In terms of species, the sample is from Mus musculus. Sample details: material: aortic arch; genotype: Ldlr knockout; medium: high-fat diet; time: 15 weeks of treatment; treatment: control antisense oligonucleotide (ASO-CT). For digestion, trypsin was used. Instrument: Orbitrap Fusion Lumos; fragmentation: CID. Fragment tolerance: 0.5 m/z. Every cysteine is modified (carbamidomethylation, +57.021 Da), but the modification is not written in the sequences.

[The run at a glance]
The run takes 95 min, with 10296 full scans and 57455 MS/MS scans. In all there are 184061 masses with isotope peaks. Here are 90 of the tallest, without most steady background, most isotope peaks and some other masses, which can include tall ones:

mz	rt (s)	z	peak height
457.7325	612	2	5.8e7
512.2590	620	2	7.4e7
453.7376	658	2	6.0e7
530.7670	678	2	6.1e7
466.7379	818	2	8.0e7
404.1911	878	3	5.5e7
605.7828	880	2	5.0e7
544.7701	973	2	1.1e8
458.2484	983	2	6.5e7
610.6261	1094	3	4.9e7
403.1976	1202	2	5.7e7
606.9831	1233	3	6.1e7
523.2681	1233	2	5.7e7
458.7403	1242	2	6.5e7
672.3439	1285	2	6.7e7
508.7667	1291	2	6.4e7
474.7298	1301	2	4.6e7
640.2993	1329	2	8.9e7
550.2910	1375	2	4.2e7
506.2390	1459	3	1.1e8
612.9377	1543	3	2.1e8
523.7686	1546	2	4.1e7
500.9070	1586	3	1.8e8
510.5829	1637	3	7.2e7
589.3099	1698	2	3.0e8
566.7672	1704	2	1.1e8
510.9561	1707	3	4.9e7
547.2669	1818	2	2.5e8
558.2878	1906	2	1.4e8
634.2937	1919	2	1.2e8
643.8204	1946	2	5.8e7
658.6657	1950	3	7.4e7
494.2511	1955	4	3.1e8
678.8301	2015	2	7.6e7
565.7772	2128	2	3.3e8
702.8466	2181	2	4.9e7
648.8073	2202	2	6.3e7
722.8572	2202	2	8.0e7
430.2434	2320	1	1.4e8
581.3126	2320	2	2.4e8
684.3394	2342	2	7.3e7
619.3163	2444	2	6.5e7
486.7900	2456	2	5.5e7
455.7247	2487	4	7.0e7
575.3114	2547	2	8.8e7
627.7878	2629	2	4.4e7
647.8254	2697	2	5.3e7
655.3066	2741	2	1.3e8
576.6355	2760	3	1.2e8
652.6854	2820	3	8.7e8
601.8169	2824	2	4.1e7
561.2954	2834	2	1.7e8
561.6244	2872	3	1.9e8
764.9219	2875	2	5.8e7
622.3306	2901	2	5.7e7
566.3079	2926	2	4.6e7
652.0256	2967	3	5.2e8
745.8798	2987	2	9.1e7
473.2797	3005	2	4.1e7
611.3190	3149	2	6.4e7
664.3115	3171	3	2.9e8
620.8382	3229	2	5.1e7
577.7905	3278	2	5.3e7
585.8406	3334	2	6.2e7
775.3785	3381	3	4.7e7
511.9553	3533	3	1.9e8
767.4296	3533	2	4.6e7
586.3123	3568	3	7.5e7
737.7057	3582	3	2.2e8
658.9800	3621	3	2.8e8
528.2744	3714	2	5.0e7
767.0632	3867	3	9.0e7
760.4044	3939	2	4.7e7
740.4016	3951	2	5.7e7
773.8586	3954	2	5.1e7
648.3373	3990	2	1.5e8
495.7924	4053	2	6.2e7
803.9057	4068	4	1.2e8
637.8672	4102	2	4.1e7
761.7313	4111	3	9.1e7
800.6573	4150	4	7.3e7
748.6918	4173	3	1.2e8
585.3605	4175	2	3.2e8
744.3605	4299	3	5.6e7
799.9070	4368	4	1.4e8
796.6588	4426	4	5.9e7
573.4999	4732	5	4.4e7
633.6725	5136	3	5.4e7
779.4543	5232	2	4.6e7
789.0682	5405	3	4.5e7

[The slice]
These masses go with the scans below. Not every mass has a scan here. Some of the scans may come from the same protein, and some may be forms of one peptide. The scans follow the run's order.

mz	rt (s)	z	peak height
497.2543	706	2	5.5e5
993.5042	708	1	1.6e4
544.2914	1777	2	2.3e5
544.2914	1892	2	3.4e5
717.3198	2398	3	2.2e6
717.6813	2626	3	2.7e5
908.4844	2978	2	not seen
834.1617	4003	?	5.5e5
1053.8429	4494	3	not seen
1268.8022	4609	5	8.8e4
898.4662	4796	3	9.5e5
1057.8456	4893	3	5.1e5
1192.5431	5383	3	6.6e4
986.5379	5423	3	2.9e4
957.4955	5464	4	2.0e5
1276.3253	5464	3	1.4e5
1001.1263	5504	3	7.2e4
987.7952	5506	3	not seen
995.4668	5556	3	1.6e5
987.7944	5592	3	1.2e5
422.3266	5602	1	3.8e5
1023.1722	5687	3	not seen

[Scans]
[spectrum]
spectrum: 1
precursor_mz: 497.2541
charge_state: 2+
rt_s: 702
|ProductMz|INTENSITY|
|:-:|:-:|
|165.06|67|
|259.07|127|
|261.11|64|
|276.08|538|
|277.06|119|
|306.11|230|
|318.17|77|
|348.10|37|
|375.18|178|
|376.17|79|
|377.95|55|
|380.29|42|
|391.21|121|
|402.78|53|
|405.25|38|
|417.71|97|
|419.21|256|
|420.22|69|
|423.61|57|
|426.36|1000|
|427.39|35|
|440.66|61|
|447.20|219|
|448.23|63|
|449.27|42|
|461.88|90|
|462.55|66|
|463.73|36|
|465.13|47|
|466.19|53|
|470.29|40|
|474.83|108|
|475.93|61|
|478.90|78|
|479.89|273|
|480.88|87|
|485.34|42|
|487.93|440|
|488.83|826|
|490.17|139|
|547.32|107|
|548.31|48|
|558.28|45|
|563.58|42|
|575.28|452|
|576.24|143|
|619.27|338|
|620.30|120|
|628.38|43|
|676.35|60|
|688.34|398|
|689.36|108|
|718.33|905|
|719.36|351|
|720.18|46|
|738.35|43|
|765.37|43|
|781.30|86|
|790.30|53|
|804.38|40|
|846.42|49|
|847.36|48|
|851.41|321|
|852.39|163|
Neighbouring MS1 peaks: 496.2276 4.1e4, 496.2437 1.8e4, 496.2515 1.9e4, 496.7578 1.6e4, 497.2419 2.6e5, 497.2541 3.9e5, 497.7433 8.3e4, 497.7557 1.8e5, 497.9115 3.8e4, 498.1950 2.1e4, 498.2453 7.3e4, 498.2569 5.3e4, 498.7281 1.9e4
Best hit: AAYLQENGK [very high]
Annotated peaks: 426.36 y7²⁺, 575.28 y5, 487.93 precursor-H2O²⁺, 688.34 y6, 851.41 y7, 419.21 b4, 306.11 b3, 447.20 y4, 852.39 y7 isotope, 576.24 y5 isotope, 391.21 a4, 689.36 y6 isotope, 547.32 b5, 461.88 y8²⁺, 318.17 y3, 420.22 b4 isotope, 448.23 y4 isotope, 676.35 b6, 790.30 b7, 548.31 b5 isotope, 847.36 b8, 558.28 y5-NH3

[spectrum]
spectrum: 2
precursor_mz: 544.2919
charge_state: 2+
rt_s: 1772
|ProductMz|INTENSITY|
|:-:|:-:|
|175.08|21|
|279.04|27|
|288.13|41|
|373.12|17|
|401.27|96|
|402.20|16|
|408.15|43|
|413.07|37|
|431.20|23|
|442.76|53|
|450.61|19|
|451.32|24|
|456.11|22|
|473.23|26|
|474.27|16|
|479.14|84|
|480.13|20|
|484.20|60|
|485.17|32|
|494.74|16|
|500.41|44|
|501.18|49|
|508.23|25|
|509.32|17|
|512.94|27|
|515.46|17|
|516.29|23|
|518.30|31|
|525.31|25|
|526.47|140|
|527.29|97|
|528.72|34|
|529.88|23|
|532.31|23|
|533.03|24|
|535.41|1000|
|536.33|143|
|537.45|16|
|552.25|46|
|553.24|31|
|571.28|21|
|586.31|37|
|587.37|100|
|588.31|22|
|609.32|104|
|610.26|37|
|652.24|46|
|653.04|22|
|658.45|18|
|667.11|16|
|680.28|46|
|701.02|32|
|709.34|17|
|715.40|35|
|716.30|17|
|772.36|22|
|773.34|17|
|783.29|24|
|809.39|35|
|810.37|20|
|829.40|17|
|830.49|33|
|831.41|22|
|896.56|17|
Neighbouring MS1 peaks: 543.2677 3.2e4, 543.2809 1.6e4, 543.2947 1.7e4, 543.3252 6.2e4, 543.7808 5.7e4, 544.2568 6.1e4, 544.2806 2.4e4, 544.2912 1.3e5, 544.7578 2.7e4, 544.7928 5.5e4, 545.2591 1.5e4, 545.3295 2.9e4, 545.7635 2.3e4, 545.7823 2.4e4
Best hit: EDKTLQTPR [high]
Annotated peaks: 535.41 precursor-H2O²⁺, 587.37 b5, 484.20 y4-NH3, 501.18 y4, 588.31 b5 isotope, 175.08 y1

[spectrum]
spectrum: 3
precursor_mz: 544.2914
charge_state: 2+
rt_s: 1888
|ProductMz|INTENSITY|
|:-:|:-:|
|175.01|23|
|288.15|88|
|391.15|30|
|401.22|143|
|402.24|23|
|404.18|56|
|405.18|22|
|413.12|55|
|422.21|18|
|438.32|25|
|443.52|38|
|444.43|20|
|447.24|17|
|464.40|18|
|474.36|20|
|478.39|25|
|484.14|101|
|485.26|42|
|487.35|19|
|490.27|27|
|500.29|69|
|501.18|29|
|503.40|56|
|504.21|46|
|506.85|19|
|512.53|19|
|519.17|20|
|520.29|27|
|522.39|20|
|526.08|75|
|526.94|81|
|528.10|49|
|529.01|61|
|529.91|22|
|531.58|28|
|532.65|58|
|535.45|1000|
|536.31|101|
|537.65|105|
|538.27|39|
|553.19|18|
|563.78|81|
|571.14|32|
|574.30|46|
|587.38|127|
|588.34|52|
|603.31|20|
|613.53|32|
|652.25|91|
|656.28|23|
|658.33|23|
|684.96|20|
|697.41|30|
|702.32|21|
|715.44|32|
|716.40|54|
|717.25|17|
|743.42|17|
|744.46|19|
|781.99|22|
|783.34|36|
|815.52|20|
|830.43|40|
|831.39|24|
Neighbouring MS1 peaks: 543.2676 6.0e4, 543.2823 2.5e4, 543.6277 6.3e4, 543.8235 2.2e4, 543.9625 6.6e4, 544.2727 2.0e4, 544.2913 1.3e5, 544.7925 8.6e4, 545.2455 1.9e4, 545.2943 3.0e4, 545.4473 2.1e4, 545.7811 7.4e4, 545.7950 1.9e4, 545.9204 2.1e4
Best hit: EDKTLQTPR [high]
Annotated peaks: 535.45 precursor-H2O²⁺, 587.38 b5, 484.14 y4-NH3, 588.34 b5 isotope, 485.26 y4-NH3 isotope, 175.01 y1

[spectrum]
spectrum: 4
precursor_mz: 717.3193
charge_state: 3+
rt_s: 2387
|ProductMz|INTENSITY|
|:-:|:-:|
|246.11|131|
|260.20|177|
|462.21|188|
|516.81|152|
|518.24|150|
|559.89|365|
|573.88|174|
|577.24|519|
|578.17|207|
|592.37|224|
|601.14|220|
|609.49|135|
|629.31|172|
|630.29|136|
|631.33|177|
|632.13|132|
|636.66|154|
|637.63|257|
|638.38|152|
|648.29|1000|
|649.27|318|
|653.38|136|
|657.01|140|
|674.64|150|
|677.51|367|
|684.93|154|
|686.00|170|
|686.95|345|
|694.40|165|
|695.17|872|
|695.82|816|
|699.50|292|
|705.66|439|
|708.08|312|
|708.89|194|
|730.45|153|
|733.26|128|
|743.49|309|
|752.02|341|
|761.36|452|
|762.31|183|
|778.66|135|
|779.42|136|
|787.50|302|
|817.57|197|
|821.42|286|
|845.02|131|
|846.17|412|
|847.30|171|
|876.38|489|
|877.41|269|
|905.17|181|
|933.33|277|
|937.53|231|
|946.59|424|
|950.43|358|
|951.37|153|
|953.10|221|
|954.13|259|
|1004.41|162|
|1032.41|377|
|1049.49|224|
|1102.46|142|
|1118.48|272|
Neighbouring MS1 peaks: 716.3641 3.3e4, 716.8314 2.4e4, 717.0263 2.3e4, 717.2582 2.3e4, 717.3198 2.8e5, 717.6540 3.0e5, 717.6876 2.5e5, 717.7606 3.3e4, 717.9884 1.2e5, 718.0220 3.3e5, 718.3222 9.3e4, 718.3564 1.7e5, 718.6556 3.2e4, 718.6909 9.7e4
Best hit: GDRCQ[Deamidated]DLSVNQDLADTDAR [moderate]; else GDR[Deamidated]CQDLSVNQDLADTDAR [very low]
The doubt is over which residue is modified.
Annotated peaks, assuming the first: 648.29 y6, 695.17 b12²⁺, 577.24 y5, 876.38 y8, 761.36 y7, 1032.41 b9, 559.89 y10²⁺, 752.02 b13²⁺, 649.27 y6 isotope, 787.50 b14²⁺, 933.33 b8, 1118.48 y10, 877.41 y8 isotope, 637.63 b11²⁺, 953.10 b17²⁺, 601.14 b5-NH3, 578.17 y5 isotope, 462.21 y4, 762.31 y7 isotope, 573.88 b10²⁺, 1004.41 y9, 516.81 b9²⁺, 609.49 y11²⁺, 246.11 y2, 845.02 b15²⁺, 733.26 b6

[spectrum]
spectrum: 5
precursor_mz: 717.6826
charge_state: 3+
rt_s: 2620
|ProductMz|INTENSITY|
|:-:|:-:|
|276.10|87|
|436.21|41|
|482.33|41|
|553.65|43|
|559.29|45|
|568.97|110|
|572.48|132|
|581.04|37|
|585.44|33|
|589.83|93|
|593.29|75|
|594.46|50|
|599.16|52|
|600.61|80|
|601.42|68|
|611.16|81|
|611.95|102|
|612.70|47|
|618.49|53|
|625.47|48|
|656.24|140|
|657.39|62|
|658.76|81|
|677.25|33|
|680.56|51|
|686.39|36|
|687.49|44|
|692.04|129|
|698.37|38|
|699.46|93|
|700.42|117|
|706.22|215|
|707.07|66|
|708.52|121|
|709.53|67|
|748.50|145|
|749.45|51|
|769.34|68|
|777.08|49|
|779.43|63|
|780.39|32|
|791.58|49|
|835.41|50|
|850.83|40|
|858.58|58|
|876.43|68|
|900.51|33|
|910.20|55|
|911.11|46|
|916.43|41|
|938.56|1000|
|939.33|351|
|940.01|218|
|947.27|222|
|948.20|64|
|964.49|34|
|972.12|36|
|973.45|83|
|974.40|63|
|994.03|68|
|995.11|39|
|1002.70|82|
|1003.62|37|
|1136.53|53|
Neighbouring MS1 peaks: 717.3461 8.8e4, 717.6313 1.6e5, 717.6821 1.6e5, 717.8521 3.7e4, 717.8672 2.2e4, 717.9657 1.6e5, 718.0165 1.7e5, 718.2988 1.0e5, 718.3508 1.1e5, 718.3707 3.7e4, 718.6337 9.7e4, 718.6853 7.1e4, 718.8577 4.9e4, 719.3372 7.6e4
Best hit: SAQLQHAVQSQGFIGYCQ[Deamidated]K [moderate]
Annotated peaks: 938.56 b17²⁺, 748.50 b14²⁺, 656.24 y5, 692.04 b13²⁺, 708.52 y12²⁺, 699.46 y12-H2O²⁺, 589.83 b11²⁺, 276.10 y2, 973.45 y8, 658.76 y11²⁺, 876.43 y15²⁺, 769.34 y6, 974.40 y8 isotope, 657.39 y5 isotope, 858.58 b16²⁺, 618.49 b12²⁺, 599.16 y4, 835.41 b8, 777.08 b15²⁺, 482.33 b9²⁺, 436.21 y3, 916.43 y7

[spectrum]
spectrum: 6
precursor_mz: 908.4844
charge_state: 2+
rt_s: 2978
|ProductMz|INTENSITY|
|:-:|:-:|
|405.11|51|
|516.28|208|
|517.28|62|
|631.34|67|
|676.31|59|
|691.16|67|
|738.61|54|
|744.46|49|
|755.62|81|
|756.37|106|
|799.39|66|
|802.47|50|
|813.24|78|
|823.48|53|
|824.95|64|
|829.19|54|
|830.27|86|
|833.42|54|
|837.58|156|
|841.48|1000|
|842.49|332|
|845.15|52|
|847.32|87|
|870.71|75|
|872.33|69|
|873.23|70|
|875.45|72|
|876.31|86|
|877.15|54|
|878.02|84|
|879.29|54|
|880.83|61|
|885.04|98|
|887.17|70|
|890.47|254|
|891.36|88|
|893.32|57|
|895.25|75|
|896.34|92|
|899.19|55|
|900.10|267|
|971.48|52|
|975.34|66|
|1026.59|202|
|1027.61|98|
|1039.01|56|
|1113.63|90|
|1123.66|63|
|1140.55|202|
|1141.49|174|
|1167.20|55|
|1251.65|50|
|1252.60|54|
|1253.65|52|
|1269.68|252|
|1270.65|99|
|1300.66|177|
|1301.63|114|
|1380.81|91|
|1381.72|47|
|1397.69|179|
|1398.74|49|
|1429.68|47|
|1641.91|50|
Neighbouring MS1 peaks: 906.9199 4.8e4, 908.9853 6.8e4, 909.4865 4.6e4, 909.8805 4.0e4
Relative to scan 1, the neutral mass is about 822.46 Da heavier. The peaks in common include scan 1's b6 and b8. Moved by the same mass, divided by the ion's charge: scan 1's y3 to 1140.55 (y10 here), y4 to 1269.68 (y11 here), y5 to 1397.69 (y12 here), y7²⁺ to 837.58 (y14²⁺ here).
Best hit: AAYLQENGKPLDEVLR [very high]
Annotated peaks: 841.48 y7, 842.49 y7 isotope, 1269.68 y11, 516.28 y4, 1026.59 y9, 1140.55 y10, 1397.69 y12, 1300.66 b12, 1141.49 y10 isotope, 837.58 y14²⁺, 1301.63 b12 isotope, 1270.65 y11 isotope, 1027.61 y9 isotope, 847.32 b8, 830.27 b8-NH3, 631.34 y5, 975.34 b9, 1123.66 y10-NH3, 517.28 y4 isotope, 676.31 b6, 1252.60 y11-NH3, 823.48 y7-H2O, 1253.65 y11-NH3 isotope, 1641.91 b15, 1251.65 y11-H2O, 744.46 y6, 1398.74 y12 isotope, 1429.68 b13

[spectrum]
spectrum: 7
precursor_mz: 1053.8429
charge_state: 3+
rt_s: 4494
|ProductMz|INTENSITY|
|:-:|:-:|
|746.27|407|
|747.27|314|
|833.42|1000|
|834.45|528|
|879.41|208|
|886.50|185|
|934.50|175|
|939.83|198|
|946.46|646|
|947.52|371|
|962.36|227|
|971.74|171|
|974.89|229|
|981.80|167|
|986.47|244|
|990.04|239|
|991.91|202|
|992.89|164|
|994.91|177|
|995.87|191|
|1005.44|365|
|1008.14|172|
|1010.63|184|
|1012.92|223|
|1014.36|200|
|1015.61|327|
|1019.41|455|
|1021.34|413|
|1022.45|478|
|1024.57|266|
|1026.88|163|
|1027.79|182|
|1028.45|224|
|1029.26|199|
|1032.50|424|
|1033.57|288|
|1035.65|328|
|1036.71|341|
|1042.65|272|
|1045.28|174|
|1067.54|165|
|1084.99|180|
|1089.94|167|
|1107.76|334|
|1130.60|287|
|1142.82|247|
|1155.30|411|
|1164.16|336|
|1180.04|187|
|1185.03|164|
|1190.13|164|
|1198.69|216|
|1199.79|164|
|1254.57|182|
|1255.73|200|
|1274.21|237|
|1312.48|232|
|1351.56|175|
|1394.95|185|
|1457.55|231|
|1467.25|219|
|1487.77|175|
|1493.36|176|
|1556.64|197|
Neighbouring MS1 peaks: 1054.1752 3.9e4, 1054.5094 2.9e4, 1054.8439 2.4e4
Best hit: LLGSSDDLSSDSEGHIAEESALLSPQQAFR [high]
Annotated peaks: 833.42 y7, 946.46 y8, 834.45 y7 isotope, 746.27 y6, 947.52 y8 isotope, 1164.16 b23²⁺, 1107.76 b22²⁺, 1035.65 y19²⁺, 1015.61 b20²⁺, 1130.60 y10, 1467.25 y28²⁺, 1198.69 b24-H2O²⁺, 991.91 y18²⁺, 1180.04 y22²⁺, 1493.36 b29²⁺, 1351.56 y25²⁺

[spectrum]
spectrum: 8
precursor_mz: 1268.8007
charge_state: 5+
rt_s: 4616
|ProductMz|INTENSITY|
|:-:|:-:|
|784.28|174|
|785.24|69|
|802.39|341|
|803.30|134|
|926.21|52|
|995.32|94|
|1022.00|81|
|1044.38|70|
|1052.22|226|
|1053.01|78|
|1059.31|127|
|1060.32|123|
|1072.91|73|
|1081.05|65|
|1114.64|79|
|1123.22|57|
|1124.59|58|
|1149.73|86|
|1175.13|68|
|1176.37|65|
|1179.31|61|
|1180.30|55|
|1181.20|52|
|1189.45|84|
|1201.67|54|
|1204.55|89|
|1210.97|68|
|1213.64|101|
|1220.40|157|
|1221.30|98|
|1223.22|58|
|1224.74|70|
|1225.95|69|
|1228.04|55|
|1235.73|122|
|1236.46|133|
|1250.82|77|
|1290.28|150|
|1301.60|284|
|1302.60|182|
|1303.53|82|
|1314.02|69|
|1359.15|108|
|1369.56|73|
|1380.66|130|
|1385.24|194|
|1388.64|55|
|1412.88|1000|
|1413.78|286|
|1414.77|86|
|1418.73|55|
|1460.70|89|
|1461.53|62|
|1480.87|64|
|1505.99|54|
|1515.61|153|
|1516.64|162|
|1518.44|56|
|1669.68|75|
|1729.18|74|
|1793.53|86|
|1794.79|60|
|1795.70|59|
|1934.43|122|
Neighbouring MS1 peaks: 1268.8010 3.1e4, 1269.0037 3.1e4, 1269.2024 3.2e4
Best hit: not identified

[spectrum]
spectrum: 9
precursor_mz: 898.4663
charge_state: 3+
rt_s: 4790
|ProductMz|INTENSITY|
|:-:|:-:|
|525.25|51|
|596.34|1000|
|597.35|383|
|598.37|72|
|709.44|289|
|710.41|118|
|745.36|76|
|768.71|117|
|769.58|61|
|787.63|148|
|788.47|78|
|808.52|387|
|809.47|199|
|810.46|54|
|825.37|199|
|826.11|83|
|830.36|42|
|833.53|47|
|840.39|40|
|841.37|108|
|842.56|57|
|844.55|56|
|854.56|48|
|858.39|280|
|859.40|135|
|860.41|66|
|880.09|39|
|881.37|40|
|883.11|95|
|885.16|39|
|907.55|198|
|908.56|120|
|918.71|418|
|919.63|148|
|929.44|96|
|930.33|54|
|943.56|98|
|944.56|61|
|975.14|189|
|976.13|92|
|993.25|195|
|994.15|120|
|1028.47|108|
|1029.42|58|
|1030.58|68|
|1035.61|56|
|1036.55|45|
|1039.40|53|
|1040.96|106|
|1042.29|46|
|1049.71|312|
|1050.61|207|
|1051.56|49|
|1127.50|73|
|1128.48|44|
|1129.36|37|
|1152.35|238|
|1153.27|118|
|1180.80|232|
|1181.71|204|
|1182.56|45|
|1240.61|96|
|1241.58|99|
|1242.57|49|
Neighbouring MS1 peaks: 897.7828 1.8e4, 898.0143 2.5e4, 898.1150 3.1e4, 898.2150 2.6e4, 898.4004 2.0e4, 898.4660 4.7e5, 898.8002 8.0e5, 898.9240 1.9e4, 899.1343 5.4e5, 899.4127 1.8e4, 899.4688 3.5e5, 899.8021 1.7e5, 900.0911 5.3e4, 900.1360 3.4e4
Best hit: not identified

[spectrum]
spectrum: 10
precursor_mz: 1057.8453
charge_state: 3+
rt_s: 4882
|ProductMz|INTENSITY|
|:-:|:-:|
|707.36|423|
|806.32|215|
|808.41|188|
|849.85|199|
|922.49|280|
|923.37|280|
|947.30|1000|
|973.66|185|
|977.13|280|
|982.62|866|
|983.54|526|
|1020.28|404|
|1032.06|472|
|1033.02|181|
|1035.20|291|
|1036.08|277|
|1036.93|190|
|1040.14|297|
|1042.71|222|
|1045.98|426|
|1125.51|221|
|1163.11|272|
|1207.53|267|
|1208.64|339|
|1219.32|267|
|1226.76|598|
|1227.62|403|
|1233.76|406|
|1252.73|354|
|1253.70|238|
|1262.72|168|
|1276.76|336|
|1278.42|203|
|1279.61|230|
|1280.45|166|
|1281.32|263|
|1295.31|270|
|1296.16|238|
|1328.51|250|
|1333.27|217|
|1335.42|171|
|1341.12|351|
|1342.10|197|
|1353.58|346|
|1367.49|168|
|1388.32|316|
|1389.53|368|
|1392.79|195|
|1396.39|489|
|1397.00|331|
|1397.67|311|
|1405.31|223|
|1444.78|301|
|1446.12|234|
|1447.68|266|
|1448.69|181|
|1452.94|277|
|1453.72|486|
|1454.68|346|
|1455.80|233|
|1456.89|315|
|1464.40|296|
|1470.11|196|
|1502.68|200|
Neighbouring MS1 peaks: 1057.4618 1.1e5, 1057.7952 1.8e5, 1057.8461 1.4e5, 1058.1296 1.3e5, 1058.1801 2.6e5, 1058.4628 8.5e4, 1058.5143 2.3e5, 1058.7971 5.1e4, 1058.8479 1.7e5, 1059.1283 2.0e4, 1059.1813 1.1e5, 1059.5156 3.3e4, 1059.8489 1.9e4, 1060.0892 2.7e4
Best hit: no confident match

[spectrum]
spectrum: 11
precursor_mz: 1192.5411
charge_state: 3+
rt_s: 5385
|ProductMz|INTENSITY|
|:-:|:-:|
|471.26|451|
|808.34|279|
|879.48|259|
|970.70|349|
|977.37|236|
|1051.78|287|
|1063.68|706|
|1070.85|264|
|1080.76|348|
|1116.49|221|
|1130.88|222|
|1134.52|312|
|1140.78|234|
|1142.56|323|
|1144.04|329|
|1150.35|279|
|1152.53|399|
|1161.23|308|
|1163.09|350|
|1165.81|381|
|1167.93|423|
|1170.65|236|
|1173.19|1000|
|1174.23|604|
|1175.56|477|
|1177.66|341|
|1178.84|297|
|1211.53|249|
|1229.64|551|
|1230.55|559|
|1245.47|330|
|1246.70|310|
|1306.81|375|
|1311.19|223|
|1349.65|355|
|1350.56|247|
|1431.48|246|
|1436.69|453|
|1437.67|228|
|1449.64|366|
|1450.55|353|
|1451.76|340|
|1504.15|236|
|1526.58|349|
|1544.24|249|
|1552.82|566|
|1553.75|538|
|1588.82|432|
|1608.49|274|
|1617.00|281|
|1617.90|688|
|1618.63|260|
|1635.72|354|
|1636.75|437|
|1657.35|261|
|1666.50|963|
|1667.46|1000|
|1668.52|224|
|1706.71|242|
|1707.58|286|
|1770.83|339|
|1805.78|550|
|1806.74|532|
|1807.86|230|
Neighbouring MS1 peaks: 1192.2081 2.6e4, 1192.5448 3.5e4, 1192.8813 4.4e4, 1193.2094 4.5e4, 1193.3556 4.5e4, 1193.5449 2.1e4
Best hit: QASSVYDDSYLGYSVAVGEFSGDDTEDFVAGVPK selected as M+1 [high]
Annotated peaks: 1666.50 b32²⁺, 1063.68 y21²⁺, 1552.82 b29²⁺, 1230.55 y24²⁺, 1229.64 b11, 1805.78 b17, 1806.74 b17 isotope, 1436.69 y14, 471.26 y5, 1636.75 b15 isotope, 1449.64 b13, 1349.65 y13, 1635.72 b15, 1450.55 b13 isotope, 970.70 y19²⁺, 1177.66 y11, 1178.84 y11 isotope, 1707.58 b16 isotope, 1617.00 b31²⁺, 1657.35 b32-H2O²⁺, 1618.63 b15-NH3, 1211.53 b11-H2O, 1350.56 y13 isotope, 1706.71 b16, 1437.67 y14 isotope, 1116.49 b10

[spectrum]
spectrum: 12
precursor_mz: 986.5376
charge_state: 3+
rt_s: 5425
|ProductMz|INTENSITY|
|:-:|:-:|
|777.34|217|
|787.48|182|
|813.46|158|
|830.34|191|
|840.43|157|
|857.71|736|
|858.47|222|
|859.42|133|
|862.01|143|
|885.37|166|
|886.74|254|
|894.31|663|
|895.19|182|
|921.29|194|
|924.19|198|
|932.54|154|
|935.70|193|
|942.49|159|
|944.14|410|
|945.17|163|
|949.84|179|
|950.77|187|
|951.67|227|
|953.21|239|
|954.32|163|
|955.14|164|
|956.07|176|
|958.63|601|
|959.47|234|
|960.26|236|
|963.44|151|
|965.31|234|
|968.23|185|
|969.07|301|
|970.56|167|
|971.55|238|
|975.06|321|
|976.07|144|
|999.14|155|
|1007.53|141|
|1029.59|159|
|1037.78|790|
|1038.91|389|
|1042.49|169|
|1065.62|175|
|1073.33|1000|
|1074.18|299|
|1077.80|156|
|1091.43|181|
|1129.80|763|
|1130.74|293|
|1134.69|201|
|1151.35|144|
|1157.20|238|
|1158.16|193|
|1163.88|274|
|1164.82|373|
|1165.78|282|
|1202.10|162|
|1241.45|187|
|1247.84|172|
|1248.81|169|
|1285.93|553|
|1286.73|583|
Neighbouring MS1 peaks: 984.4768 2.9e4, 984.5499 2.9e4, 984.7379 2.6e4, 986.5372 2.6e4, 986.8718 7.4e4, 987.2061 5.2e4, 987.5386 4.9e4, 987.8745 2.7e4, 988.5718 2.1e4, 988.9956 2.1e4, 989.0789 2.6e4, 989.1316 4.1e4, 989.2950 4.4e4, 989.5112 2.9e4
Best hit: GGVSSPSGALASAEPAPASVTLAELLHLVQK [high]
Annotated peaks: 1073.33 y21²⁺, 1037.78 y20²⁺, 1129.80 y22²⁺, 857.71 y26³⁺, 894.31 y17²⁺, 958.63 y18²⁺, 1285.93 y26²⁺, 1163.88 y10, 971.55 b12, 1042.49 b13, 813.46 b10

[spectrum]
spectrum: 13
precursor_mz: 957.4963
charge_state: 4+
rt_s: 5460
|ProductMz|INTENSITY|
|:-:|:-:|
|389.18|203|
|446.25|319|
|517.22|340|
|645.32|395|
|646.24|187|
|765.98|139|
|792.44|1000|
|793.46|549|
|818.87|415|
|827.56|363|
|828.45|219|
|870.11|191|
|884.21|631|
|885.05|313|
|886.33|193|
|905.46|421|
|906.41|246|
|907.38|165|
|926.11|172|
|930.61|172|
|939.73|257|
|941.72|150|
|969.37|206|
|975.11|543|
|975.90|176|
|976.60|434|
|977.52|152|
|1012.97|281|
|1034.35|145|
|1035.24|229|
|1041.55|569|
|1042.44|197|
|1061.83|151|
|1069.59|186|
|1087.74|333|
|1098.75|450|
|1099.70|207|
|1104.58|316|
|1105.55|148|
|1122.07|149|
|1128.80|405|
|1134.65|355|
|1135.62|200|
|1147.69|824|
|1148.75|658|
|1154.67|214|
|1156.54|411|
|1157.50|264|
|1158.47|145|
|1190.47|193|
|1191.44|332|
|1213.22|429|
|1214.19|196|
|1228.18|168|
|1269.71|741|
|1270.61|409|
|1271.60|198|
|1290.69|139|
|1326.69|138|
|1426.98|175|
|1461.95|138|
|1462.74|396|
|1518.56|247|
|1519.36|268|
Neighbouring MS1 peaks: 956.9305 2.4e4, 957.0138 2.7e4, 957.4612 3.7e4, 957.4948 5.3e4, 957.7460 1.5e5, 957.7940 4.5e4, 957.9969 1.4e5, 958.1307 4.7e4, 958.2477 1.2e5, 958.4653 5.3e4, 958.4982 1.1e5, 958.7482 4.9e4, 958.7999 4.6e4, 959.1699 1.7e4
Best hit: M[Oxidation]LVVLLQANRDPDTAIDDAQVELDAQALFQAGELK [very high]
Annotated peaks: 792.44 y7, 1269.71 b11, 884.21 b16²⁺, 793.46 y7 isotope, 1098.75 b20²⁺, 976.60 y9, 905.46 y8, 1156.54 y32³⁺, 1270.61 b11 isotope, 645.32 y6, 827.56 b15²⁺, 517.22 y5, 1087.74 y20²⁺, 446.25 y4, 1104.58 y10, 1518.56 b28²⁺, 906.41 y8 isotope, 1154.67 b10, 389.18 y3, 646.24 y6 isotope, 977.52 y9 isotope, 941.72 b17²⁺, 1105.55 y10 isotope, 1034.35 b19²⁺, 1290.69 y12, 1326.69 b24²⁺, 1461.95 b27²⁺

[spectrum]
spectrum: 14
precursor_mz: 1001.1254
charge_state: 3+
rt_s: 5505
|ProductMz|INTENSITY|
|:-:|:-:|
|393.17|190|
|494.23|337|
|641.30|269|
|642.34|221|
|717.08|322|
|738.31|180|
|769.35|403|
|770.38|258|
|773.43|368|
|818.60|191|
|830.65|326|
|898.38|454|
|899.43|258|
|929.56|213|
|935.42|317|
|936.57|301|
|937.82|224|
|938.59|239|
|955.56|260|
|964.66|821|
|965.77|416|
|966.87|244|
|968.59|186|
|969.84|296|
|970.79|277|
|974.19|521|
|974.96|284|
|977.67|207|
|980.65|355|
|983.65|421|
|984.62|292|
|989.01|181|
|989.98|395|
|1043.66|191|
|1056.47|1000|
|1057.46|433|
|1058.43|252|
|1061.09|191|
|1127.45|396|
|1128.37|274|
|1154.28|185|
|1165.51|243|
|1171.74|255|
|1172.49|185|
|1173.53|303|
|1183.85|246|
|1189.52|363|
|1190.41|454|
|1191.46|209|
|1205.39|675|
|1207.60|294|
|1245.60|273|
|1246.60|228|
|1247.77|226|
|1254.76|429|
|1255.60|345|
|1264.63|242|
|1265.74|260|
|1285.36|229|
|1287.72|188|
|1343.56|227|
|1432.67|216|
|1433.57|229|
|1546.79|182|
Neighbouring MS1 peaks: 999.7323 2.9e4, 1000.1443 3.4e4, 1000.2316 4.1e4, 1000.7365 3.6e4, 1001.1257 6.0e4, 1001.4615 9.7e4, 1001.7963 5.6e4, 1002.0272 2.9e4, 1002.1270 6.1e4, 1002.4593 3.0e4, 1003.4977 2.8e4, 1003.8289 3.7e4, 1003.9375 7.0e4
Best hit: QVEVDAQQ[Deamidated]CMLEILDTAGTEQFTAM[Oxidation]R [low]; else QVEVDAQ[Deamidated]QCMLEILDTAGTEQFTAM[Oxidation]R [very low]; else Q[Deamidated]VEVDAQQCMLEILDTAGTEQFTAM[Oxidation]R [very low]
The doubt is over which residue is modified.
Annotated peaks, assuming the first: 1056.47 y9, 964.66 b17-H2O²⁺, 898.38 y7, 1190.41 b10, 1057.46 y9 isotope, 1254.76 b22²⁺, 769.35 y6, 1127.45 y10, 773.43 b13²⁺, 494.23 y4, 1128.37 y10 isotope, 1245.60 b22-H2O²⁺, 641.30 y5, 1264.63 y22-H2O²⁺, 1433.57 b12 isotope, 1343.56 y12, 1432.67 b12, 1191.46 b10 isotope, 1043.66 b19-H2O²⁺ or y18-NH3²⁺, 393.17 y3

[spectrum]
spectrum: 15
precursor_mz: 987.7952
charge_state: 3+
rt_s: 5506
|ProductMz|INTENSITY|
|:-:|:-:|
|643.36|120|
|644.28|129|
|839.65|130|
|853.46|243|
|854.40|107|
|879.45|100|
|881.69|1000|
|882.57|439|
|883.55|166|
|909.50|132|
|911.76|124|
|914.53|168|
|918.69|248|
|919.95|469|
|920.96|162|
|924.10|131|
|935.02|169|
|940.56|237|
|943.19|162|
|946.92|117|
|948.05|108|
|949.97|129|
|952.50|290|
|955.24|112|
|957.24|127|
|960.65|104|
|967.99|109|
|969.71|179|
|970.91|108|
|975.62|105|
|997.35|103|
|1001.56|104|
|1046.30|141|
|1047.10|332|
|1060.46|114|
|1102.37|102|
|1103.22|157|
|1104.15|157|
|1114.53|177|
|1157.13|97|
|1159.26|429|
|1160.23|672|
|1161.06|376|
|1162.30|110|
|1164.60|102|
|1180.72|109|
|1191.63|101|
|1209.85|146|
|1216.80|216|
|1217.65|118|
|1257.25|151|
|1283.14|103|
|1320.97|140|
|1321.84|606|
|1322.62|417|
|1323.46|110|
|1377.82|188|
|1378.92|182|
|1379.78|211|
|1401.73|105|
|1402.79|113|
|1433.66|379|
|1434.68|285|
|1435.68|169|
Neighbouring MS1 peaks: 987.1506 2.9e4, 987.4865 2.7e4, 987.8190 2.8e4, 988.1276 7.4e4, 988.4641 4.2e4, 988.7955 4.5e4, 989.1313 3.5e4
Best hit: GFDPLLNLVLDGTM[Oxidation]EYMRDPDDQYK [low]; else GFDPLLNLVLDGTMEYM[Oxidation]RDPDDQYK [very low]
The doubt is over which residue is modified.
Annotated peaks, assuming the first: 881.69 y22³⁺, 1160.23 y19²⁺, 1321.84 y22²⁺, 919.95 y23³⁺, 952.50 b9-NH3, 853.46 b8-NH3, 940.56 y15²⁺, 1216.80 y20²⁺, 969.71 b9, 1103.22 y18²⁺, 643.36 b6

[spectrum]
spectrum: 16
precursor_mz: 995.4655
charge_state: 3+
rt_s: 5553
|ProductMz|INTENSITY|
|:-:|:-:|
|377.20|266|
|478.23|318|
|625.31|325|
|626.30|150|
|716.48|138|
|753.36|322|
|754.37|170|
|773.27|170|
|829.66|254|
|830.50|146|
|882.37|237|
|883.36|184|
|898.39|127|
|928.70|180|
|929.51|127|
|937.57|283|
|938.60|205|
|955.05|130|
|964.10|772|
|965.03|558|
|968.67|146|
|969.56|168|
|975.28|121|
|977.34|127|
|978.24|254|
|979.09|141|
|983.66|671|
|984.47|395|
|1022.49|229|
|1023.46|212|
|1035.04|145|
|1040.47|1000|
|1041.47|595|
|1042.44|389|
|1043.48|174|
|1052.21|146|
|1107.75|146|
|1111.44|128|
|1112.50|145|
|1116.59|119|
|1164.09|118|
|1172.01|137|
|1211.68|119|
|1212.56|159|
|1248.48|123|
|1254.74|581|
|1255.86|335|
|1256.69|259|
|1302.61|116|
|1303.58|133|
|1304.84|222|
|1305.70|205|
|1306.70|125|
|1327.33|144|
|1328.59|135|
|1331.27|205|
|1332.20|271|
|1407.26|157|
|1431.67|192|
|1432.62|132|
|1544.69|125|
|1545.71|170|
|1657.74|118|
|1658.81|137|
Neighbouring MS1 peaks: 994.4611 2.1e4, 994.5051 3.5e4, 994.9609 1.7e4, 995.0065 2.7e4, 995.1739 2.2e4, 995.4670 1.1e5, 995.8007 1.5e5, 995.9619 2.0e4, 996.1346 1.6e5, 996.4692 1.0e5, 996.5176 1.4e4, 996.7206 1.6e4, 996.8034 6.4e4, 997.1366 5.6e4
Best hit: QVEVDAQQCMLEILDTAGTEQFTAMR [very high]
Annotated peaks: 1040.47 y9, 964.10 y17²⁺, 1041.47 y9 isotope, 625.31 y5, 753.36 y6, 478.23 y4, 937.57 b16²⁺, 377.20 y3, 829.66 b14²⁺, 882.37 y7, 1022.49 y9-H2O, 1304.84 b23²⁺, 1331.27 b24-H2O²⁺, 1431.67 b12, 754.37 y6 isotope, 1212.56 y11, 626.30 y5 isotope, 1052.21 b19²⁺, 1035.04 y18-H2O²⁺, 716.48 b12²⁺, 1658.81 b14 isotope, 1432.62 b12 isotope, 955.05 y17-H2O²⁺, 1111.44 y10, 898.39 b8, 1544.69 b13, 1116.59 b20²⁺, 1657.74 b14, 1302.61 b11

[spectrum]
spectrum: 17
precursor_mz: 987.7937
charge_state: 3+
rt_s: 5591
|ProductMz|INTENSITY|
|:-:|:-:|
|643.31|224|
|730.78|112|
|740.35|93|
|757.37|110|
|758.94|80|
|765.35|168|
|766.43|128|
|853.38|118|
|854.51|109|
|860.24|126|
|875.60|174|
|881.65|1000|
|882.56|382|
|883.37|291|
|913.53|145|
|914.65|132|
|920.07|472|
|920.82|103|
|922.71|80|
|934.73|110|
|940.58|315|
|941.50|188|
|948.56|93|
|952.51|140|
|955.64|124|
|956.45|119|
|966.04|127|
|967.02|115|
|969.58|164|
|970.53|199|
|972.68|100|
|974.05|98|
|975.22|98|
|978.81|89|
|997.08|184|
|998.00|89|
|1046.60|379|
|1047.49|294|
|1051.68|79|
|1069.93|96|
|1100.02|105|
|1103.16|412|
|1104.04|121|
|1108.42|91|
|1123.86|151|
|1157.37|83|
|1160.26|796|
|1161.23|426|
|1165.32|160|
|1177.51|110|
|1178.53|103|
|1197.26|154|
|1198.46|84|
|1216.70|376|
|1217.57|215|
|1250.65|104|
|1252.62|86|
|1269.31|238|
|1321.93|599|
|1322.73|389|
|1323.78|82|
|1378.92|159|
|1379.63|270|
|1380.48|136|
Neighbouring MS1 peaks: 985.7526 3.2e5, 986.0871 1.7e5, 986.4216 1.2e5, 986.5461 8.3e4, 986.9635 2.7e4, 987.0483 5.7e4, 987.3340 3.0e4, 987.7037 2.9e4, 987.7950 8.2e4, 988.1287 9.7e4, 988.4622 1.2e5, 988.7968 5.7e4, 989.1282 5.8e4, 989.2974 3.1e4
Best hit: GFDPLLNLVLDGTM[Oxidation]EYMRDPDDQYK [low]; else GFDPLLNLVLDGTMEYM[Oxidation]RDPDDQYK [low]
The doubt is over which residue is modified.
Annotated peaks, assuming the first: 881.65 y22³⁺, 1160.26 y19²⁺, 1321.93 y22²⁺, 920.07 y23³⁺, 1103.16 y18²⁺, 1046.60 y17²⁺, 1216.70 y20²⁺, 940.58 y15²⁺, 643.31 b6, 997.08 y16²⁺, 765.35 y6, 969.58 b9, 952.51 b9-NH3, 757.37 b7, 740.35 b7-NH3

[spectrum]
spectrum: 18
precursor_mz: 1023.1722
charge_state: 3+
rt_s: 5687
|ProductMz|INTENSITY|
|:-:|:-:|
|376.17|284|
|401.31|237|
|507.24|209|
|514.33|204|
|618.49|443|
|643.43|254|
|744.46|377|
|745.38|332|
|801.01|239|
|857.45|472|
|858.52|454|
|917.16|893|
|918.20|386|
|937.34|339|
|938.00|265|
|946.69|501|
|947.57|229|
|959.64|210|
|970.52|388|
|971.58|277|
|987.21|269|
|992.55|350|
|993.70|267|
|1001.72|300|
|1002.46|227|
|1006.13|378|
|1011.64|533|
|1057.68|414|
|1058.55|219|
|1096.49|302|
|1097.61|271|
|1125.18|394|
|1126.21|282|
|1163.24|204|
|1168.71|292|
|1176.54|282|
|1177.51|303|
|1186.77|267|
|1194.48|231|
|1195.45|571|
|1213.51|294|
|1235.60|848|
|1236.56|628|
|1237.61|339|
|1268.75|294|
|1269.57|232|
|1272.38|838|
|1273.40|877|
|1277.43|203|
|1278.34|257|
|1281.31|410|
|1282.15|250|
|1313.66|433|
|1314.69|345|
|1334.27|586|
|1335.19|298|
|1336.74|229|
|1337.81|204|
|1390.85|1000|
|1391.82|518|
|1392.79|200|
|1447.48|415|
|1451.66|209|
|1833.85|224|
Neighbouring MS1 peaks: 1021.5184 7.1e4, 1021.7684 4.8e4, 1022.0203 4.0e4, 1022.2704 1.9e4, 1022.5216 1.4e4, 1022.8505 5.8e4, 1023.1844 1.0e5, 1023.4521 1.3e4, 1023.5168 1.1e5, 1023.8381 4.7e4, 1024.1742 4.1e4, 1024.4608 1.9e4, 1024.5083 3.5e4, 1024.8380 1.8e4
Best hit: FLDMPQSPLFTLNLNTPESWM[Oxidation]VESVR [high]
Annotated peaks: 1390.85 b12, 917.16 b16²⁺, 1235.60 y10, 1236.56 y10 isotope, 1391.82 b12 isotope, 946.69 y16²⁺, 857.45 b15-H2O²⁺, 618.49 y10²⁺, 1447.48 b25²⁺, 1281.31 y22²⁺, 1125.18 y19²⁺, 1168.71 y20²⁺, 376.17 b3, 1176.54 b10, 1336.74 y11, 1451.66 y25-H2O²⁺, 507.24 b4, 1337.81 y11 isotope, 1277.43 b11

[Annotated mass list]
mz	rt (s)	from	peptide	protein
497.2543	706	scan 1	AAYLQENGK	Anxa1
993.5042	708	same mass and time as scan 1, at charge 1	AAYLQENGK	Anxa1
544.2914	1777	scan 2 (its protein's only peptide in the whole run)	EDKTLQTPR	Uncharacterized protein (Q8C757) (rests on one peptide)
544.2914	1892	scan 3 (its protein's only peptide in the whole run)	EDKTLQTPR	Uncharacterized protein (Q8C757) (rests on one peptide)
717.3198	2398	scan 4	GDRCQ[Deamidated]DLSVNQDLADTDAR (site uncertain)	Anxa1
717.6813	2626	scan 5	SAQLQHAVQSQGFIGYCQ[Deamidated]K (uncertain)	Sec31a, if the peptide is right
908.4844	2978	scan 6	AAYLQENGKPLDEVLR	Anxa1
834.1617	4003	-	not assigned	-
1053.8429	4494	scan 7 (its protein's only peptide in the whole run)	LLGSSDDLSSDSEGHIAEESALLSPQQAFR	Tbc1d1 (rests on one peptide)
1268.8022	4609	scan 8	not assigned	-
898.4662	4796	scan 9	not assigned	-
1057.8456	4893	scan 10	not assigned	-
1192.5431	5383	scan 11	QASSVYDDSYLGYSVAVGEFSGDDTEDFVAGVPK selected as M+1	Itga5
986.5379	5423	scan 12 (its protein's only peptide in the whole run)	GGVSSPSGALASAEPAPASVTLAELLHLVQK	Pex39 (rests on one peptide)
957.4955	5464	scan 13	M[Oxidation]LVVLLQANRDPDTAIDDAQVELDAQALFQAGELK	Anxa5
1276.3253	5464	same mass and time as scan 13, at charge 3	M[Oxidation]LVVLLQANRDPDTAIDDAQVELDAQALFQAGELK	Anxa5
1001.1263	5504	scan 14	QVEVDAQQ[Deamidated]CMLEILDTAGTEQFTAM[Oxidation]R (site uncertain)	Rap1b
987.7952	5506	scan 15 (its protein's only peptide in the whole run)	GFDPLLNLVLDGTM[Oxidation]EYMRDPDDQYK (site uncertain)	Lsm7 (rests on one peptide)
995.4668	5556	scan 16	QVEVDAQQCMLEILDTAGTEQFTAMR	Rap1b
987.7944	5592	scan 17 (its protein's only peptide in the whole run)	GFDPLLNLVLDGTM[Oxidation]EYMRDPDDQYK (site uncertain)	Lsm7 (rests on one peptide)
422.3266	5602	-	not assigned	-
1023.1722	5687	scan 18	FLDMPQSPLFTLNLNTPESWM[Oxidation]VESVR	Uggt1

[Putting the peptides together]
- Scans 1, 4 and 6: 3 peptides of Annexin A1 (Anxa1, P10107). These scans cover residues 82-97 and 186-204 of its 346 residues.